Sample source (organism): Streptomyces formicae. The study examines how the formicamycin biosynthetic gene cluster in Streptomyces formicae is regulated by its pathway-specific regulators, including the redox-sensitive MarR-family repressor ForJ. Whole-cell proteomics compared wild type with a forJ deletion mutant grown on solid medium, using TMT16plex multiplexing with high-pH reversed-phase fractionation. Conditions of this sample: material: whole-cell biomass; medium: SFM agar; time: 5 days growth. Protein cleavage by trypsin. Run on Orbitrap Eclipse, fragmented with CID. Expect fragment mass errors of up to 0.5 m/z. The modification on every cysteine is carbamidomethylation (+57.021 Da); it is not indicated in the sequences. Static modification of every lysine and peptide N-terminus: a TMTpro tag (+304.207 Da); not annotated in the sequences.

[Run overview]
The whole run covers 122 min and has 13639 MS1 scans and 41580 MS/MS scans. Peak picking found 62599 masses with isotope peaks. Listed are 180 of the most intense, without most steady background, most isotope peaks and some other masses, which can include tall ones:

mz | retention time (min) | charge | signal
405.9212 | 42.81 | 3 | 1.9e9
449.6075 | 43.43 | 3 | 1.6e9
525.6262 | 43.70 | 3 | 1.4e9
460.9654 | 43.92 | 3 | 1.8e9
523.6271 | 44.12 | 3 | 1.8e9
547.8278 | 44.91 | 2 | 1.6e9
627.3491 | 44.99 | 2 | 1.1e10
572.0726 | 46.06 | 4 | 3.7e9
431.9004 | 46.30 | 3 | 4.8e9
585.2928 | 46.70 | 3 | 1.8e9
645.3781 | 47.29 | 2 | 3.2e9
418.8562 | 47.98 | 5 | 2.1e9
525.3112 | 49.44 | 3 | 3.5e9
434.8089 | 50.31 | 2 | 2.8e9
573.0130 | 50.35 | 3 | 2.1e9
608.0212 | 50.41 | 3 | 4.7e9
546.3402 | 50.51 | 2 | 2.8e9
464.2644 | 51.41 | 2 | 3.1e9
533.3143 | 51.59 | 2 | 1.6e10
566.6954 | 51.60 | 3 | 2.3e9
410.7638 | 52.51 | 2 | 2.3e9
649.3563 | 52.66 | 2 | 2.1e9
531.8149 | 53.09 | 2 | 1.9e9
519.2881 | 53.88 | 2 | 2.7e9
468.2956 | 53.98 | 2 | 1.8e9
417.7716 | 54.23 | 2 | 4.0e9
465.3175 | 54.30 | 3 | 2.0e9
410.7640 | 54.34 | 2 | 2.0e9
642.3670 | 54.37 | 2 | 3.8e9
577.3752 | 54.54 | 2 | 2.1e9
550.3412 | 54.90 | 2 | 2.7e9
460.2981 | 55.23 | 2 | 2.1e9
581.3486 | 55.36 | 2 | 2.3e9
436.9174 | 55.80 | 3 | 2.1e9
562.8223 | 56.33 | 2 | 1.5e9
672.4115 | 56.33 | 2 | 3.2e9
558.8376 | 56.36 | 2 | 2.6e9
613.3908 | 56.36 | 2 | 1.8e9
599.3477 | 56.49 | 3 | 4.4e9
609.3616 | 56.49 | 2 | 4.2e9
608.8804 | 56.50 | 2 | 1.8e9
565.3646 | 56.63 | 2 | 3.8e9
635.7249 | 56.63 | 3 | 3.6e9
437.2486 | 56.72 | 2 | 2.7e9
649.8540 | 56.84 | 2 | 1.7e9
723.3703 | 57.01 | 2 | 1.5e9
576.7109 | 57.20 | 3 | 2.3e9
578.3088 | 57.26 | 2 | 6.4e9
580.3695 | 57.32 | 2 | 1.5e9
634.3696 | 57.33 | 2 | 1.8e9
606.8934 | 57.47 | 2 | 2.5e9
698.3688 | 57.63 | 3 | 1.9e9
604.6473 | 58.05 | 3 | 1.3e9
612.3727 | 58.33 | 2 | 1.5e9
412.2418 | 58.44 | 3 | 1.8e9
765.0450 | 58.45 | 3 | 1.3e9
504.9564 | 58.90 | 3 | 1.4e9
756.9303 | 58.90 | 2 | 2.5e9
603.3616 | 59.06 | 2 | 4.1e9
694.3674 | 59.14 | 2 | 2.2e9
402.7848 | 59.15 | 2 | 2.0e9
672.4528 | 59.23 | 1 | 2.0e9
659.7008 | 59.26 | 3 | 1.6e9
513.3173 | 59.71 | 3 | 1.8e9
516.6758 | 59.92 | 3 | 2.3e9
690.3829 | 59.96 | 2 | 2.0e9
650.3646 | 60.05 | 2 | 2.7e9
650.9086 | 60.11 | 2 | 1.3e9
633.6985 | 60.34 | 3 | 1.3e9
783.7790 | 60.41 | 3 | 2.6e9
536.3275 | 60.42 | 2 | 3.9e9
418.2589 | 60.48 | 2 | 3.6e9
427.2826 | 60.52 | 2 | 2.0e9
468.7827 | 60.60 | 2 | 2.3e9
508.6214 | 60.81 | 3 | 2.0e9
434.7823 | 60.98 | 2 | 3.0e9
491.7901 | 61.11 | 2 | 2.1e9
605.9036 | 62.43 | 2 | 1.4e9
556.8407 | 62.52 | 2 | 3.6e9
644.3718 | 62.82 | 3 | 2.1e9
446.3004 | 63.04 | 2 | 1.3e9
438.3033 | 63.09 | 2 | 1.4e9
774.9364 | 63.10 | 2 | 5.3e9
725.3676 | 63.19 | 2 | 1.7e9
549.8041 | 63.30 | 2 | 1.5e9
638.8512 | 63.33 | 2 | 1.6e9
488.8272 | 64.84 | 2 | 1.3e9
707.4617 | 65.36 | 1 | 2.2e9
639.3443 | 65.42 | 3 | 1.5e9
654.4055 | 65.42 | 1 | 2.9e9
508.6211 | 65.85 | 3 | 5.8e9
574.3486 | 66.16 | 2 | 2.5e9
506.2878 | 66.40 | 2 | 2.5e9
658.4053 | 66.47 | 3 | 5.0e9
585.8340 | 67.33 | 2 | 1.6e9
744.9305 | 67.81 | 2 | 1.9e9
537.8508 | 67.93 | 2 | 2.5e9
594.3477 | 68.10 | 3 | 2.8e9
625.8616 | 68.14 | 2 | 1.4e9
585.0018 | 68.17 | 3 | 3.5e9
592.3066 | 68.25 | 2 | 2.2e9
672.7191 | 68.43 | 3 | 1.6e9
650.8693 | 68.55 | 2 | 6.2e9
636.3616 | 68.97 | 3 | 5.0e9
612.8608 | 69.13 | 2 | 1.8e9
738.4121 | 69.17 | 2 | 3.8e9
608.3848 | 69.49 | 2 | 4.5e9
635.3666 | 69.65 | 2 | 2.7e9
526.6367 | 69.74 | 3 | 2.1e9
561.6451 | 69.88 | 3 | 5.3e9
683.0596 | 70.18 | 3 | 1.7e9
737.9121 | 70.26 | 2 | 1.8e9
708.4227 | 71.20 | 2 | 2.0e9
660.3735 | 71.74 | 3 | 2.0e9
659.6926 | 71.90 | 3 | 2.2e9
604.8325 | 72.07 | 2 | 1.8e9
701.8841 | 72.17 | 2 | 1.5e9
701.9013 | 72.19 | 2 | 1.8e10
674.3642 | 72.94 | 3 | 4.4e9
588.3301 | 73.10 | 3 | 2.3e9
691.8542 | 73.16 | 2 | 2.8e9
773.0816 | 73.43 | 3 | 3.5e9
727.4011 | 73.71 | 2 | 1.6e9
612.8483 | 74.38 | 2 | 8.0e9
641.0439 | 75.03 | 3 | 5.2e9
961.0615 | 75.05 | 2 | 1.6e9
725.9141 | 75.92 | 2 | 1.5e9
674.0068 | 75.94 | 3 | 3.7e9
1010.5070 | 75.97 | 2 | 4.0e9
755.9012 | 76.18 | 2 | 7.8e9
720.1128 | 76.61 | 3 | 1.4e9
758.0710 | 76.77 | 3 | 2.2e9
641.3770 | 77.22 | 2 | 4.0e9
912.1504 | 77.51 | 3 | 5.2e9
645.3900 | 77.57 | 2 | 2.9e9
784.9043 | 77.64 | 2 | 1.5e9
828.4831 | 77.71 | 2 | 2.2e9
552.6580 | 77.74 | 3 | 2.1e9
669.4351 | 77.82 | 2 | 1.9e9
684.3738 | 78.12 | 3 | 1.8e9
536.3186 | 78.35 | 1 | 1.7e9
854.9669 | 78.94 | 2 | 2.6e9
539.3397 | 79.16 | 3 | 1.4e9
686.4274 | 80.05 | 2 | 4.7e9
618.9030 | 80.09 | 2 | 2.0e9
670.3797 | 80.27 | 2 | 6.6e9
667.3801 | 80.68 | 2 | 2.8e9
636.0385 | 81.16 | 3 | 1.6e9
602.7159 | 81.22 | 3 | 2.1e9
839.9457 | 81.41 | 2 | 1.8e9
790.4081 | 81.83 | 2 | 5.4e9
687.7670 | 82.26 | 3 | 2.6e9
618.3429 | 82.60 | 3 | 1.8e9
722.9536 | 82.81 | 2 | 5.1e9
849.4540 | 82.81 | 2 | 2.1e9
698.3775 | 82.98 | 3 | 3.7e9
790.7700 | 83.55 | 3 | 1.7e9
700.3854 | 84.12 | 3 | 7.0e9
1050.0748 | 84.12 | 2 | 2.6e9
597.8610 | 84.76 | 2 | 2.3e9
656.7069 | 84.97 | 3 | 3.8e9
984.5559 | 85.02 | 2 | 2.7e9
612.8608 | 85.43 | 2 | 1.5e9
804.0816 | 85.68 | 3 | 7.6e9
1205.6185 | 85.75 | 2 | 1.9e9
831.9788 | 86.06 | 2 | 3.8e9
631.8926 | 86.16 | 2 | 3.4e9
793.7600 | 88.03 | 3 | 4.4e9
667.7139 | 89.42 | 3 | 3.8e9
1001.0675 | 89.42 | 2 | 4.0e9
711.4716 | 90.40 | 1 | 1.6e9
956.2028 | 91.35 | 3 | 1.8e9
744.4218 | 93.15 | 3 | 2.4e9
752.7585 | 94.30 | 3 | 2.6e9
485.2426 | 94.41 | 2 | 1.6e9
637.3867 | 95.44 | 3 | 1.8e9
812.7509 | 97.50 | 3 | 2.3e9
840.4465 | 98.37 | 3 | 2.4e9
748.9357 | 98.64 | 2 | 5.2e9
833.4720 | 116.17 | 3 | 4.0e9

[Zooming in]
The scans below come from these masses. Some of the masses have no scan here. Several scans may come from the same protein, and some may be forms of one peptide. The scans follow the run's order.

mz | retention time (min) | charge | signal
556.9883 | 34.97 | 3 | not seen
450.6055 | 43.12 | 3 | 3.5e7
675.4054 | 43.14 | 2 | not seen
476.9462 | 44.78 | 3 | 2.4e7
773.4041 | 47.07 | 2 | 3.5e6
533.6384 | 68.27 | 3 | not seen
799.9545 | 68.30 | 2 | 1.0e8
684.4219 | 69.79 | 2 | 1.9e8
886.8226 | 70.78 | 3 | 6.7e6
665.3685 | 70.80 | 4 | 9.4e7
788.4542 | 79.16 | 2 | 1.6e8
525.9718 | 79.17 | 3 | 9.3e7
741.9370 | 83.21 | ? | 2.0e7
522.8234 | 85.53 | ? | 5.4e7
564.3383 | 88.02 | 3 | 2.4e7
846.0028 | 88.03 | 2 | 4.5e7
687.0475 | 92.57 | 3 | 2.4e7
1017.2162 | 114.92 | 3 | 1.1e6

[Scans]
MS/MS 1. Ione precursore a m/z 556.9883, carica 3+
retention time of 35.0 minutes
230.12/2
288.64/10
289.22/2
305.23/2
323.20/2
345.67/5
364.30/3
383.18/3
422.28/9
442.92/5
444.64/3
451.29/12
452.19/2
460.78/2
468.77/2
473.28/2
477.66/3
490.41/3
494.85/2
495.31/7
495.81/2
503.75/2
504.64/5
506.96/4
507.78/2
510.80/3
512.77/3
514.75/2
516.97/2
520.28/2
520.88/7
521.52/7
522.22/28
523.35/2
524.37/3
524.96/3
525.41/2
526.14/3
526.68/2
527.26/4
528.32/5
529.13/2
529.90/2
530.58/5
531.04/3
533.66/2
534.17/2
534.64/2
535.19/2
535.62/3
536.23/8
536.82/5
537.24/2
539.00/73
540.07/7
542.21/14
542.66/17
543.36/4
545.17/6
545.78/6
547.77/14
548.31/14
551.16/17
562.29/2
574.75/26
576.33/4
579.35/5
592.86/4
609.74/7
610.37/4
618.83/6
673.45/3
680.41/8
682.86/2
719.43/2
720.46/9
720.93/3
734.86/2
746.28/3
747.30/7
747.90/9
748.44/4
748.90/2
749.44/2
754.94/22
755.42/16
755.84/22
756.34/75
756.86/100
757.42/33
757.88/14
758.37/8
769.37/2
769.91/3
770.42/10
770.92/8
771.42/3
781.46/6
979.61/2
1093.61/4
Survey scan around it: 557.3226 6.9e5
Best candidate: RDNPTTTQK [99%]
Protein: Peptidoglycan bound protein (LPXTG motif) (KY5_7238c, A0A291QL68)
Ions assigned:
288.64  b2^2
451.29  y1
452.19  y1 iso1
490.41  y6^2
547.77  y7^2
548.31  a2
551.16  precursor-H2O^3
576.33  b2
579.35  y2
680.41  y3
770.42  b4-NH3
781.46  y4
979.61  y6
1093.61  y7

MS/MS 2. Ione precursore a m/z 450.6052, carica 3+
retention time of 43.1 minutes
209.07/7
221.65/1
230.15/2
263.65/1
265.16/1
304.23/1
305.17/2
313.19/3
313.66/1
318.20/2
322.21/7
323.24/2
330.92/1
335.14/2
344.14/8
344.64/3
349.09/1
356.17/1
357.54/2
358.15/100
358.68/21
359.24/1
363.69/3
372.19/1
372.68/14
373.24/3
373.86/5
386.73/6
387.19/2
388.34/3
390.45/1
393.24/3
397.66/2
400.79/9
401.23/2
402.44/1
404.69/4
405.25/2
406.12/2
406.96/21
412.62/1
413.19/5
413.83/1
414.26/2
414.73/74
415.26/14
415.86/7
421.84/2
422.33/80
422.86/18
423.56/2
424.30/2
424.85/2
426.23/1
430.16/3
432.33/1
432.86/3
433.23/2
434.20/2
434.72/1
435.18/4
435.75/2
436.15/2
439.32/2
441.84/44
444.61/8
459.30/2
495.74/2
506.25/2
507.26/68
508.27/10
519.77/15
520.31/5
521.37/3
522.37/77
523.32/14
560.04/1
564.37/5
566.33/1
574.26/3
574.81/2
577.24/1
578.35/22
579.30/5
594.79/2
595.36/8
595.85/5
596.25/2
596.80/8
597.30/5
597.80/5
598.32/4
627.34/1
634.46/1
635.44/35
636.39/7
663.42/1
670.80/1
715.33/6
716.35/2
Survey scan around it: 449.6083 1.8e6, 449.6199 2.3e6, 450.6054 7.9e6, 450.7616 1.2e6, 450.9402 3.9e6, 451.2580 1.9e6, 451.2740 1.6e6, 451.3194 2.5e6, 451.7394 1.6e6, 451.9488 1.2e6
Best candidate: SDAHLAK [80%]
Protein: Methylmalonyl-CoA mutase (KY5_0405, A0A291Q1M1), if the peptide is right
Ions assigned:
358.15  b4^2
414.73  b5^2
422.33  y5^2
507.26  b2
508.27  b2 iso1
522.37  y2
523.32  y2 iso1
578.35  b3
579.30  b3 iso1
635.44  y3
636.39  y3 iso1
715.33  b4
716.35  b4 iso1

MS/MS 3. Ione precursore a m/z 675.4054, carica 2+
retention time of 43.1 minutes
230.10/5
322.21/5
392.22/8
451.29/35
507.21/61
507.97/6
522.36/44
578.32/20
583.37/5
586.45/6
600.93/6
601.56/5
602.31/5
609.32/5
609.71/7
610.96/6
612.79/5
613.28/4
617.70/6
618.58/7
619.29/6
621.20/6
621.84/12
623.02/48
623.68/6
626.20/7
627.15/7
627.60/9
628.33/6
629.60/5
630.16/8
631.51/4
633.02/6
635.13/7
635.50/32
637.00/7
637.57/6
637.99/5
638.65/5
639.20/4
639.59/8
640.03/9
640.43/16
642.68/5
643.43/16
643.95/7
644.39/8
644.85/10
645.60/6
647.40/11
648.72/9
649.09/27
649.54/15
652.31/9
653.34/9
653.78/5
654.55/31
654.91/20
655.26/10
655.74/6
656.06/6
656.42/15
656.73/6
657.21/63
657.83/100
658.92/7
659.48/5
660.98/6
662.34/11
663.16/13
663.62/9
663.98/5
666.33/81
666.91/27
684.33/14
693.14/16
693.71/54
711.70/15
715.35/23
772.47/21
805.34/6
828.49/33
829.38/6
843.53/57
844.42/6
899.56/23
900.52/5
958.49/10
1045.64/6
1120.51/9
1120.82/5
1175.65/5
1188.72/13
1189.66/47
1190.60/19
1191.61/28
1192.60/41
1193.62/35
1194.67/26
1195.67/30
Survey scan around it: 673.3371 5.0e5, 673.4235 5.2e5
Best candidate: SDAHLAK [99%]
Protein: Methylmalonyl-CoA mutase (KY5_0405, A0A291Q1M1)
Ions assigned:
392.22  b1
451.29  y1
507.21  b2
522.36  y2
578.32  b3
635.50  y3
666.33  precursor-H2O^2
715.35  b4
772.47  y4
828.49  b5
829.38  b5 iso1
843.53  y5
844.42  y5 iso1
899.56  b6
900.52  b6 iso1
958.49  y6

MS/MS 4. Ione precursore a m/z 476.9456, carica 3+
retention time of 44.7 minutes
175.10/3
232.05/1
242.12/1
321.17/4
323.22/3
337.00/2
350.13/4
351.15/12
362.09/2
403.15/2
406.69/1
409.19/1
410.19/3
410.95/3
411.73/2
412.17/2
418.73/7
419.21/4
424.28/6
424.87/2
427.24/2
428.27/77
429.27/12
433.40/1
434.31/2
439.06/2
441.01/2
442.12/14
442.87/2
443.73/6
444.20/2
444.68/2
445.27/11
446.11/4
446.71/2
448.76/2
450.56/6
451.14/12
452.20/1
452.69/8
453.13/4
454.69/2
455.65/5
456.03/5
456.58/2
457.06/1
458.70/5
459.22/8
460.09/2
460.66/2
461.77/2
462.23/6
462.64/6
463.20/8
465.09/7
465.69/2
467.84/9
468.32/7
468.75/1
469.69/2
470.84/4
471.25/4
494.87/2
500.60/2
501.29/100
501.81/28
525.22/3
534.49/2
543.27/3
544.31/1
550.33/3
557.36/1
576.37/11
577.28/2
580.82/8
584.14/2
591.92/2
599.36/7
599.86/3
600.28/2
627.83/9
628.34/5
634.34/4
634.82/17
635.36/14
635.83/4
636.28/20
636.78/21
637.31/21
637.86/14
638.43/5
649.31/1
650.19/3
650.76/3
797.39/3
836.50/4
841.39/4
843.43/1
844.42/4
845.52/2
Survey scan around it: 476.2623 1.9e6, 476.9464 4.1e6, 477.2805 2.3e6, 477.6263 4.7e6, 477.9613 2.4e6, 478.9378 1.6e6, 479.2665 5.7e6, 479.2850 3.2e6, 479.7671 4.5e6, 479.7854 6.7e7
Best candidate: GTLPGRDPVGR [99%]
Protein: N-acetyltransferase domain-containing protein (KY5_3653, A0A291QAF4)
Ions assigned:
175.10  y1
428.27  y4
429.27  y4 iso1
445.27  b2-H2O
446.11  b2-H2O iso1
463.20  b2
501.29  b7^2
543.27  y5
544.31  y5 iso1
576.37  b3
577.28  b3 iso1
627.83  b10^2

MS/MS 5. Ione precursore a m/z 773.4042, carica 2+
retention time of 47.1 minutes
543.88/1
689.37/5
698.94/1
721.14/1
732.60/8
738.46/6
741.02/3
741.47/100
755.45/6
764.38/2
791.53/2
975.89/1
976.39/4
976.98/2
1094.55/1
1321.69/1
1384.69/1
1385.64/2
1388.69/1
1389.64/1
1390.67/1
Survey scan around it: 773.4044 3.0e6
Best candidate: M(+15.99)QSYTIGQAAR [60%]
Protein: Molybdate-binding domain of ModE (KY5_2513c, A0A291Q730), if the peptide is right
Ions assigned: none made

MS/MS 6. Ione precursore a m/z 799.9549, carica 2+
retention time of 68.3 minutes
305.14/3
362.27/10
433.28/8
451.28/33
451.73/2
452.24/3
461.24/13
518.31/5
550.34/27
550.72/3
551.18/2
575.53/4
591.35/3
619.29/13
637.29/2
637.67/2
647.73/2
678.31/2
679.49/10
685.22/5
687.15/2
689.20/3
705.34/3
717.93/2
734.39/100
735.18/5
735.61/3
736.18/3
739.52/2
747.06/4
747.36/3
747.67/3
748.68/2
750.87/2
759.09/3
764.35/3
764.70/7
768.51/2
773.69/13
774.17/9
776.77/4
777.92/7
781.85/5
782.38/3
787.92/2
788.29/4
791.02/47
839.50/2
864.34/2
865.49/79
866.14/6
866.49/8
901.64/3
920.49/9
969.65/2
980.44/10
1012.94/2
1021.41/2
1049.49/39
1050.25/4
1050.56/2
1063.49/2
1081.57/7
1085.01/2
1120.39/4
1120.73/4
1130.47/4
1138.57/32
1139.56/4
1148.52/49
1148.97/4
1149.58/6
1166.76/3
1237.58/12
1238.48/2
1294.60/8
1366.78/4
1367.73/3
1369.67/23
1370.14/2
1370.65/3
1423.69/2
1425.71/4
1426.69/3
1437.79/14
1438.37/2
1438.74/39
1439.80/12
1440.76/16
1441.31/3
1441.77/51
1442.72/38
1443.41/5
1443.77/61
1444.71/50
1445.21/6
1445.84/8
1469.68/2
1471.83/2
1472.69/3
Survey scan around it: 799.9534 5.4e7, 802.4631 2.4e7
Best candidate: GVGTDWEVK [99%]
Protein: VWFA domain-containing protein (KY5_2810, A0A291Q8F1)
Ions assigned:
362.27  b1
451.28  y1
461.24  b2
518.31  b3
550.34  y2
591.35  a4
619.29  b4
679.49  y3
734.39  b5
791.02  precursor-H2O^2
865.49  y4
920.49  b6
980.44  y5
1049.49  b7
1063.49  y6-H2O
1081.57  y6
1130.47  b8-H2O
1138.57  y7
1139.56  y7 iso1
1148.52  b8
1237.58  y8
1238.48  y8 iso1

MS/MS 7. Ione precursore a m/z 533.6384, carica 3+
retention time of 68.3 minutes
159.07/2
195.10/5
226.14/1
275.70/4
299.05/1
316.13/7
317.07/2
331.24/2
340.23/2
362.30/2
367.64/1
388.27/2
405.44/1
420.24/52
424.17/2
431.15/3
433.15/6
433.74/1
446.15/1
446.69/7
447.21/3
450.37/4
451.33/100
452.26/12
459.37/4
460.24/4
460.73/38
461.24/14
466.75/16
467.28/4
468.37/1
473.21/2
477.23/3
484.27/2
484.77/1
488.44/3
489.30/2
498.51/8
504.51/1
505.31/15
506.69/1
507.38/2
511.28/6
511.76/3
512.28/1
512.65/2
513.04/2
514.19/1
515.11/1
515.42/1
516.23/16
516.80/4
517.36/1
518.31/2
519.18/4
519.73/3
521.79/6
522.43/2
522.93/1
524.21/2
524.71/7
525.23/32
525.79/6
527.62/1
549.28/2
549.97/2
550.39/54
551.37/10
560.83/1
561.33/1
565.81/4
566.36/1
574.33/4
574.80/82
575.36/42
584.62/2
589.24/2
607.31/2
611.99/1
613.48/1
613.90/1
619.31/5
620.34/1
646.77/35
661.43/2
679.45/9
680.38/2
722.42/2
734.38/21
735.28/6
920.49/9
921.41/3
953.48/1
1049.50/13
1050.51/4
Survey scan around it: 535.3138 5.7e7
Same neutral mass as scan 6, at another charge and at about the same time. Shared peaks include that scan's b5, b6, b7, y1, y2 and y3.
Best candidate: GVGTDWEVK [99%]
Protein: VWFA domain-containing protein (KY5_2810, A0A291Q8F1)
Ions assigned:
159.07  immonium W
275.70  y2^2
340.23  y3^2
451.33  y1
452.26  y1 iso1
460.73  b6^2
516.23  b7-H2O^2
525.23  b7^2
550.39  y2
551.37  y2 iso1
565.81  b8-H2O^2
574.80  b8^2
679.45  y3
680.38  y3 iso1
734.38  b5
735.28  b5 iso1
920.49  b6
921.41  b6 iso1
1049.50  b7
1050.51  b7 iso1

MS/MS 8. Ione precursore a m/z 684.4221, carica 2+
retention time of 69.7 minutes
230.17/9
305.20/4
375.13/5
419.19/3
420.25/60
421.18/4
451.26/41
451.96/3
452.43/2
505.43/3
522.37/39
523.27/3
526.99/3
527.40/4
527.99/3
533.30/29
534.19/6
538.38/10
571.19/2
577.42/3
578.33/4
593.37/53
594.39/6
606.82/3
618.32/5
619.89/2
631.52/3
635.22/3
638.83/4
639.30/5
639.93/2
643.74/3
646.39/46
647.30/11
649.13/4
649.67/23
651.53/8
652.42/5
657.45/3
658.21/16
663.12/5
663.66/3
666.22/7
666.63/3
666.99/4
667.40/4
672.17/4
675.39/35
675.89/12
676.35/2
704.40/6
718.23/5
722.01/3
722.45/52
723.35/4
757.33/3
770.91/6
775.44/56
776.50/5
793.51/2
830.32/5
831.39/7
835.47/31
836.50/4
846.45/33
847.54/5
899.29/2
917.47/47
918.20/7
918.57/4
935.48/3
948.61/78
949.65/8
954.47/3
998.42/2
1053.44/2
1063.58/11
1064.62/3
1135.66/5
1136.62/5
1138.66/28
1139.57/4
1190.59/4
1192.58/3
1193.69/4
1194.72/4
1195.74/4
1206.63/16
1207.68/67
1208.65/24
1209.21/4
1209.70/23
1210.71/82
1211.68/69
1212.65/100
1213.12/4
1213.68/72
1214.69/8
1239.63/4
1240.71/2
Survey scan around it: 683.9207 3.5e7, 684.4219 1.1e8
Best candidate: DLLEAAK [50%]; else DIIEAAK [50%]
Protein: a variant or close relative of Enoyl-CoA hydratase / 3-hydroxyacyl-CoA dehydrogenase / 3-hydroxybutyryl-CoA epimerase (KY5_6197c, A0A291QIE8)
Ions assigned (top candidate):
420.25  b1
421.18  b1 iso1
451.26  y1
522.37  y2
523.27  y2 iso1
533.30  b2
534.19  b2 iso1
593.37  y3
594.39  y3 iso1
618.32  a3
646.39  b3
647.30  b3 iso1
675.39  precursor-H2O^2
704.40  y4-H2O
722.45  y4
723.35  y4 iso1
757.33  b4-H2O
775.44  b4
776.50  b4 iso1
835.47  y5
836.50  y5 iso1
846.45  b5
847.54  b5 iso1
917.47  b6
948.61  y6
949.65  y6 iso1

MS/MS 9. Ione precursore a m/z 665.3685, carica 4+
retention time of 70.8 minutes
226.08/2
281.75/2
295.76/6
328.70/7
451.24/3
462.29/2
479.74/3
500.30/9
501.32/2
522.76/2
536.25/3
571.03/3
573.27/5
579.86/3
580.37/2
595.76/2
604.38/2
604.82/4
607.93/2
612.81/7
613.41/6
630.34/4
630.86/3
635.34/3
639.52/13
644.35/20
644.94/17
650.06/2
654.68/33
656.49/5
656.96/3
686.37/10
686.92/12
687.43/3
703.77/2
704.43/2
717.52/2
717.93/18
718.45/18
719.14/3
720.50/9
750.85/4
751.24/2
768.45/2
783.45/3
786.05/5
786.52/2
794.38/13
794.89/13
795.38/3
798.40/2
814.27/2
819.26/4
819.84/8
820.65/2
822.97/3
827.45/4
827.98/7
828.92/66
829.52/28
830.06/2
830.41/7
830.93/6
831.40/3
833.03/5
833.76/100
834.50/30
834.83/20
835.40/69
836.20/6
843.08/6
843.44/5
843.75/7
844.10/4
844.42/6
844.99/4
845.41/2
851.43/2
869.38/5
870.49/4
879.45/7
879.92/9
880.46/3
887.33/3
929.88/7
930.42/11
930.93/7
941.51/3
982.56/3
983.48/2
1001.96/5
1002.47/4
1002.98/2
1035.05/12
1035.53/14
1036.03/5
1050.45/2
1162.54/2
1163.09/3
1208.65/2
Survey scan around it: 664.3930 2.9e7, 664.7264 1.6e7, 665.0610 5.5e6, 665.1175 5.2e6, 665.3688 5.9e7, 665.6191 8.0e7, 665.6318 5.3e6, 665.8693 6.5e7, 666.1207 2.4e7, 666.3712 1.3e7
Best candidate: REPITGISEFPQLTERPVER [99%]
Protein: Methylmalonyl-CoA mutase (KY5_0405, A0A291Q1M1)
Ions assigned:
500.30  y4
501.32  y4 iso1
644.35  b9^2
656.49  y5
686.37  y11^2
717.93  b10^2
720.50  b16^3
794.89  y13^2
828.92  b19^3
879.92  y15^2
930.42  y16^2
1035.53  y18^2

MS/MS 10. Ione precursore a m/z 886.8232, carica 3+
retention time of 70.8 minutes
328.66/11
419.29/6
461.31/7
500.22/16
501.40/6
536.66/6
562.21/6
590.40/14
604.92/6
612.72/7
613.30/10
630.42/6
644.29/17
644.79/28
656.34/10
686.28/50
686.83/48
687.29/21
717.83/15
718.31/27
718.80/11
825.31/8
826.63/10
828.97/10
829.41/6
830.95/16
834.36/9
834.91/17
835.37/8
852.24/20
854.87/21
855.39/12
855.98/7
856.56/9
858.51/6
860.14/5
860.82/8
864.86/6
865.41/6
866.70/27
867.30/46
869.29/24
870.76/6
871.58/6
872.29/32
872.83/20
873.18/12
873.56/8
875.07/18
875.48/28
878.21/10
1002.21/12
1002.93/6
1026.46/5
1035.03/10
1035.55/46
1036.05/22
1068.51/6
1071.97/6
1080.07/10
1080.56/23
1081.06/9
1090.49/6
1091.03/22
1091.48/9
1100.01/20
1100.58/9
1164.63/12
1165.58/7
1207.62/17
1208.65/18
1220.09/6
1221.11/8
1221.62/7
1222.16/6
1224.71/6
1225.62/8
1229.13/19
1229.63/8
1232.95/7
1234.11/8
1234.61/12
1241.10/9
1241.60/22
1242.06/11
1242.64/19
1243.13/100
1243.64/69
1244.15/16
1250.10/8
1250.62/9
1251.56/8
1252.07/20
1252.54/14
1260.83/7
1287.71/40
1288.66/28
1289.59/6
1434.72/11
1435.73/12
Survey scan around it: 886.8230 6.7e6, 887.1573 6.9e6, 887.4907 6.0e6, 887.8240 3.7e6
The same neutral mass as scan 9, in a different charge state and at about the same time. Recurring here: scan 9's b9^2, b10^2, y4, y5, y11^2 and y18^2.
Best candidate: REPITGISEFPQLTERPVER [99%]
Protein: Methylmalonyl-CoA mutase (KY5_0405, A0A291Q1M1)
Ions assigned:
328.66  y5^2
461.31  b1
500.22  y4
501.40  y4 iso1
590.40  b2
613.30  y10^2
644.29  b9^2
656.34  y5
686.28  y11^2
718.31  b10^2
830.95  b12^2
873.56  a5
878.21  b13-H2O^2
1002.21  b15^2
1035.55  y18^2
1080.56  b16^2
1100.01  y19^2
1224.71  y10
1243.13  b19^2
1287.71  b9
1288.66  b9 iso1
1434.72  b10
1435.73  b10 iso1

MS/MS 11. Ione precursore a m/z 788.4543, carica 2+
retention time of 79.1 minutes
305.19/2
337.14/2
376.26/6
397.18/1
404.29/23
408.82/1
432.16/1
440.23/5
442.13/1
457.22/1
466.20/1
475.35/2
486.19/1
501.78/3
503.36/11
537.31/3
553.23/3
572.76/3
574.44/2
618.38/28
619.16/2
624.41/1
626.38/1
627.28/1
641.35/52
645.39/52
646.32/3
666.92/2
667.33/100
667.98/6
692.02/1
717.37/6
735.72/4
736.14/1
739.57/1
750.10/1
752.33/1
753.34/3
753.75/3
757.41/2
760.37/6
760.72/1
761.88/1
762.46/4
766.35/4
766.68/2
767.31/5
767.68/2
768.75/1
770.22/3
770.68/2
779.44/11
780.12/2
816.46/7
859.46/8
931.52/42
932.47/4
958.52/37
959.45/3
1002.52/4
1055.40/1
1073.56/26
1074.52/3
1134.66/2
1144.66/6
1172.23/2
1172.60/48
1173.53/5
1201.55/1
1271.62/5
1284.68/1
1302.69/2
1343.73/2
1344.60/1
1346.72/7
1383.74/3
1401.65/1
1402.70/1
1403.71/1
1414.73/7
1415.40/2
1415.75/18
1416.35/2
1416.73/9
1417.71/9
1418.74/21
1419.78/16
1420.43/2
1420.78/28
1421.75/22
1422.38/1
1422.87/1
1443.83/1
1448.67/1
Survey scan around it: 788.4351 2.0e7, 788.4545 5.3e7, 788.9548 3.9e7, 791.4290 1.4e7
Best candidate: VVDVVDAAAGTVR [99%]
Protein: VWFA domain-containing protein (KY5_2810, A0A291Q8F1)
Ions assigned:
376.26  a1
404.29  b1
503.36  b2 or y5
537.31  y11^2
618.38  b3
645.39  y7
646.32  y7 iso1
717.37  b4
760.37  y8
779.44  precursor-H2O^2
816.46  b5
859.46  y9
931.52  b6
932.47  b6 iso1
958.52  y10
959.45  y10 iso1
1002.52  b7
1073.56  y11
1074.52  y11 iso1
1144.66  b9
1172.60  y12
1173.53  y12 iso1
1383.74  b12-H2O

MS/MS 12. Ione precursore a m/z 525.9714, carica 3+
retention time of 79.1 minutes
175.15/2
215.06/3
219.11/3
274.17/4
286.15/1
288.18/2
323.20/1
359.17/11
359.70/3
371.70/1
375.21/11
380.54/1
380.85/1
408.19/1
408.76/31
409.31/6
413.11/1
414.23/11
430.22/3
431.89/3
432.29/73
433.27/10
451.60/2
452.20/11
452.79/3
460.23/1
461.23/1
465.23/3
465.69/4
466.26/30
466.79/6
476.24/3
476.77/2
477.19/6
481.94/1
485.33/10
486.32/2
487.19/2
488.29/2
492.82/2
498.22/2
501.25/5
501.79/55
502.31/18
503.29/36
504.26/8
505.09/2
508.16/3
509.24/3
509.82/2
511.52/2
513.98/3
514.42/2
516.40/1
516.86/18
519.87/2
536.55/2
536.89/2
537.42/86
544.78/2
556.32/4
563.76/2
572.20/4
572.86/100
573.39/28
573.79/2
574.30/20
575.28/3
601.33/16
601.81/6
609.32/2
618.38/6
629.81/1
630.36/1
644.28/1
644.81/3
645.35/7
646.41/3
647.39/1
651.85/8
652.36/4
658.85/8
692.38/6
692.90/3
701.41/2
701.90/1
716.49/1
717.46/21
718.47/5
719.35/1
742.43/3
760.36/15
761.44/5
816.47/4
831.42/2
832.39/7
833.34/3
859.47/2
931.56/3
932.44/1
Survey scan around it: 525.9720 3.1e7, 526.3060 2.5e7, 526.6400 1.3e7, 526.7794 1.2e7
The same neutral mass as scan 11, in a different charge state and at about the same time. Recurring here: that scan's b3, b4, b5, b6, y7 and y8.
Best candidate: VVDVVDAAAGTVR [99%]
Protein: VWFA domain-containing protein (KY5_2810, A0A291Q8F1)
Ions assigned:
175.15  y1
274.17  y2
359.17  b4^2
375.21  y3
408.76  b5^2
414.23  y4-H2O
430.22  y9^2
432.29  y4
433.27  y4 iso1
466.26  b6^2
485.33  b2-H2O or y5-H2O
501.79  b7^2
503.29  y5 or b2
537.42  y11^2 or b8^2
572.86  b9^2
601.33  b10^2
618.38  b3
645.35  y7
646.41  y7 iso1
651.85  b11^2
701.41  b12^2
717.46  b4
718.47  b4 iso1
760.36  y8
761.44  y8 iso1
816.47  b5
931.56  b6
932.44  b6 iso1

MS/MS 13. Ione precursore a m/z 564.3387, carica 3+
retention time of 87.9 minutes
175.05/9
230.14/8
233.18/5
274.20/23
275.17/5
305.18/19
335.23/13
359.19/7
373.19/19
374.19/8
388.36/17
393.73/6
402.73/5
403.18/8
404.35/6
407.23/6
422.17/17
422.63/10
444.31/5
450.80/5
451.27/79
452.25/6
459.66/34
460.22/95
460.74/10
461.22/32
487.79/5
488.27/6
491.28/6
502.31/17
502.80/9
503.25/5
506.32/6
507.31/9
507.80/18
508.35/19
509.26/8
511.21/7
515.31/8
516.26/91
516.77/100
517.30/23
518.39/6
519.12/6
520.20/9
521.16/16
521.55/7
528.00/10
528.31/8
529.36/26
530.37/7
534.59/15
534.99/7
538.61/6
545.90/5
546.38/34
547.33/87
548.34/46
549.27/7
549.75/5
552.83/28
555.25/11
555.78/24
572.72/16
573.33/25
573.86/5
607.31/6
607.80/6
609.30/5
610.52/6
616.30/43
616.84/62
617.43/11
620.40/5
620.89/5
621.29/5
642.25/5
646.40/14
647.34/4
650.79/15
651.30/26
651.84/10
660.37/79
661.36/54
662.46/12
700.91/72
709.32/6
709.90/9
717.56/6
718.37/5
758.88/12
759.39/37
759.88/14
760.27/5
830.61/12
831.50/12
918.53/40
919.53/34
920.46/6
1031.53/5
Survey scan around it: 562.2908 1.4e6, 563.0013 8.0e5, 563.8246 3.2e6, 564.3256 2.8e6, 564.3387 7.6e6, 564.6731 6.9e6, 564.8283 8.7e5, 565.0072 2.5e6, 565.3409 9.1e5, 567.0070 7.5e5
Best candidate: VIEASGGILSSVVR [99%]
Protein: N-acetyltransferase domain-containing protein (KY5_3653, A0A291QAF4)
Ions assigned:
175.05  y1
274.20  y2
373.19  y3
444.31  y9^2
459.66  b7^2
460.22  y4
487.79  y10^2
507.31  b8-H2O^2
516.77  b8^2
547.33  y5
573.33  b9^2
616.84  b10^2
646.40  b3
647.34  b3 iso1
660.37  y6
709.90  b12^2
717.56  b4
759.39  b13^2
830.61  y8
918.53  b7
1031.53  b8

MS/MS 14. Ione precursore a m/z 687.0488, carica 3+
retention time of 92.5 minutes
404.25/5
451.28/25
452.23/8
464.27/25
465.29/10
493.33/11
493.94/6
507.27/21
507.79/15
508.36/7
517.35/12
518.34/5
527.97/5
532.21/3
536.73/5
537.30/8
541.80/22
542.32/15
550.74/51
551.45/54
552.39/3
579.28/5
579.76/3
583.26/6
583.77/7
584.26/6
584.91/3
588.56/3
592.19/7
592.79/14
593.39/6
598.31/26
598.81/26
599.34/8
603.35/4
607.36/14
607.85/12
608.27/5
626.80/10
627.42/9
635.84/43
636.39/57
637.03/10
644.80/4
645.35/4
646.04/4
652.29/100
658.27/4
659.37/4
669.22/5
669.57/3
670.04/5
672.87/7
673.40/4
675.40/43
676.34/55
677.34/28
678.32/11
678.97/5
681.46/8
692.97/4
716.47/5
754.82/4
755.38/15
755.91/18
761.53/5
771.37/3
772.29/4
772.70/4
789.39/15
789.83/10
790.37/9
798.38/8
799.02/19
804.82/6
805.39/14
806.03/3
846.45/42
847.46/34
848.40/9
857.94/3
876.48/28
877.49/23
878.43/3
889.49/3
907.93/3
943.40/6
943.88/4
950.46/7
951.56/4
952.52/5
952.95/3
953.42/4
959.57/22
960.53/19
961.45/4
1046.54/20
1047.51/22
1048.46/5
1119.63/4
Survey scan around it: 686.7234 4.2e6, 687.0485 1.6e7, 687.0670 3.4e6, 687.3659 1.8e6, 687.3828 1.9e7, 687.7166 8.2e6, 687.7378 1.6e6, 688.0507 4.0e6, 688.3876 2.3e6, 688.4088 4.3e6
Best candidate: VLPFDHSLGLPDAFAR [99%]
Protein: Methylmalonyl-CoA mutase (KY5_0405, A0A291Q1M1)
Ions assigned:
404.25  b1
464.27  y4
465.29  y4 iso1
507.27  b6^2
517.35  b2
518.34  b2 iso1
550.74  b7^2
579.28  y5
592.79  y11^2
598.31  b8-H2O^2
607.36  b8^2
635.84  b9^2
676.34  y6
677.34  y6 iso1
761.53  b4
789.39  y7
846.45  y8
876.48  b5
959.57  y9
1046.54  y10

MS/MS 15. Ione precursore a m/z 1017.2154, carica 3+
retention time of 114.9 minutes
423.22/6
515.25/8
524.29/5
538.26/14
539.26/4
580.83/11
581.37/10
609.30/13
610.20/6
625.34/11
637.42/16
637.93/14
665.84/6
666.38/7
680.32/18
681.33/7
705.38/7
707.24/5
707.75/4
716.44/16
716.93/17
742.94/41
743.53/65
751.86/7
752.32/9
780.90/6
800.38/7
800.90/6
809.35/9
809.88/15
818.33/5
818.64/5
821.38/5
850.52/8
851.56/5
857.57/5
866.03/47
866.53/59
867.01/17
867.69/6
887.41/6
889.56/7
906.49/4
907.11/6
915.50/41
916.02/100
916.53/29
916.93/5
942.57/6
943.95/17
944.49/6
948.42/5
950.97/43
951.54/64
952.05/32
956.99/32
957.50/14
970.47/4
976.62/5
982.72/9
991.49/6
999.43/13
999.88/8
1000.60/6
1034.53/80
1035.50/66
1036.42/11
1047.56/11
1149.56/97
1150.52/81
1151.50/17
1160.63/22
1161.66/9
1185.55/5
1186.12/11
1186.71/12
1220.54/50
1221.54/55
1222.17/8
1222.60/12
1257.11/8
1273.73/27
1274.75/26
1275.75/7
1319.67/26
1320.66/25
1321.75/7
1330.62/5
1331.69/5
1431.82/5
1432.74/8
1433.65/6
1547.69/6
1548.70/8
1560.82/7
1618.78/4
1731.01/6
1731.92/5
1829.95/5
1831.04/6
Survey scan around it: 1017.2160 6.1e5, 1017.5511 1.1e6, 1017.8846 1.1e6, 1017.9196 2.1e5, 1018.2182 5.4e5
Best candidate: EVTAIASALLGTADIVADPSGLAADFTR [99%]
Protein: VWFA domain-containing protein (KY5_2810, A0A291Q8F1)
Ions assigned:
423.22  y3
515.25  b2-H2O
538.26  y4
539.26  y4 iso1
580.83  b9^2
609.30  y5
610.20  y5 iso1
637.42  b10^2
680.32  y6
681.33  y6 iso1
705.38  b4
716.93  y14^2
809.35  b14^2
809.88  y16^2
818.33  b5
850.52  y8
851.56  y8 iso1
866.03  b15^2
889.56  b6
906.49  b16-H2O^2
916.02  b16^2
951.54  b17^2
976.62  b7
1034.53  y10
1035.50  y10 iso1
1047.56  b8
1149.56  y11
1150.52  y11 iso1
1160.63  b9
1161.66  b9 iso1
1186.12  b22^2
1220.54  y12
1221.54  b23^2
1257.11  b24^2
1273.73  b10
1274.75  b10 iso1
1319.67  y13
1320.66  y13 iso1
1431.82  b12
1432.74  y14
1433.65  y14 iso1
1547.69  y15
1618.78  y16
1731.01  b15
1731.92  b15 iso1
1829.95  b16
1831.04  b16 iso1

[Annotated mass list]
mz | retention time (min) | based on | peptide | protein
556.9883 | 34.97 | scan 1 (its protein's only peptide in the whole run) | RDNPTTTQK | Peptidoglycan bound protein (LPXTG motif) (A0A291QL68) (rests on one peptide)
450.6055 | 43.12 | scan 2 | SDAHLAK (uncertain) | Methylmalonyl-CoA mutase (A0A291Q1M1), if the peptide is right
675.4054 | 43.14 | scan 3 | SDAHLAK | Methylmalonyl-CoA mutase (A0A291Q1M1)
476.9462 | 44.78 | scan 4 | GTLPGRDPVGR | N-acetyltransferase domain-containing protein (A0A291QAF4)
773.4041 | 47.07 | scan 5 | M(+15.99)QSYTIGQAAR (uncertain) | Molybdate-binding domain of ModE (A0A291Q730), if the peptide is right
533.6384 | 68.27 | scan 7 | GVGTDWEVK | VWFA domain-containing protein (A0A291Q8F1)
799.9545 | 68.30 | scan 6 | GVGTDWEVK | VWFA domain-containing protein (A0A291Q8F1)
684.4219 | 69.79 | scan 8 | DLLEAAK (I or L uncertain) | a variant or close relative of Enoyl-CoA hydratase / 3-hydroxyacyl-CoA dehydrogenase / 3-hydroxybutyryl-CoA epimerase (A0A291QIE8)
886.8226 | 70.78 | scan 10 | REPITGISEFPQLTERPVER | Methylmalonyl-CoA mutase (A0A291Q1M1)
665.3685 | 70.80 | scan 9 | REPITGISEFPQLTERPVER | Methylmalonyl-CoA mutase (A0A291Q1M1)
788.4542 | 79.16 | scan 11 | VVDVVDAAAGTVR | VWFA domain-containing protein (A0A291Q8F1)
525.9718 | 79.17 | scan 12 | VVDVVDAAAGTVR | VWFA domain-containing protein (A0A291Q8F1)
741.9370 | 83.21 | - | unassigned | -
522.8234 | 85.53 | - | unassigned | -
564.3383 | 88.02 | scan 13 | VIEASGGILSSVVR | N-acetyltransferase domain-containing protein (A0A291QAF4)
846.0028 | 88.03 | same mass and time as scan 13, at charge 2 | VIEASGGILSSVVR | N-acetyltransferase domain-containing protein (A0A291QAF4)
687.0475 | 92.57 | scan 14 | VLPFDHSLGLPDAFAR | Methylmalonyl-CoA mutase (A0A291Q1M1)
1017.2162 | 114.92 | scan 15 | EVTAIASALLGTADIVADPSGLAADFTR | VWFA domain-containing protein (A0A291Q8F1)

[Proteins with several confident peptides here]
- Scans 3, 9, 10 and 14: 3 peptides of Methylmalonyl-CoA mutase (KY5_0405, A0A291Q1M1). These scans cover residues 344-359, 440-459 and 486-492 of its 615 residues. Scan 2 may belong here too.
- Scans 4 and 13: 2 peptides of N-acetyltransferase domain-containing protein (KY5_3653, A0A291QAF4). These scans cover residues 84-97 and 180-190 of its 358 residues.
- Scans 6, 7, 11, 12 and 15: 3 peptides of VWFA domain-containing protein (KY5_2810, A0A291Q8F1). These scans cover residues 202-238 and 413-425 of its 451 residues.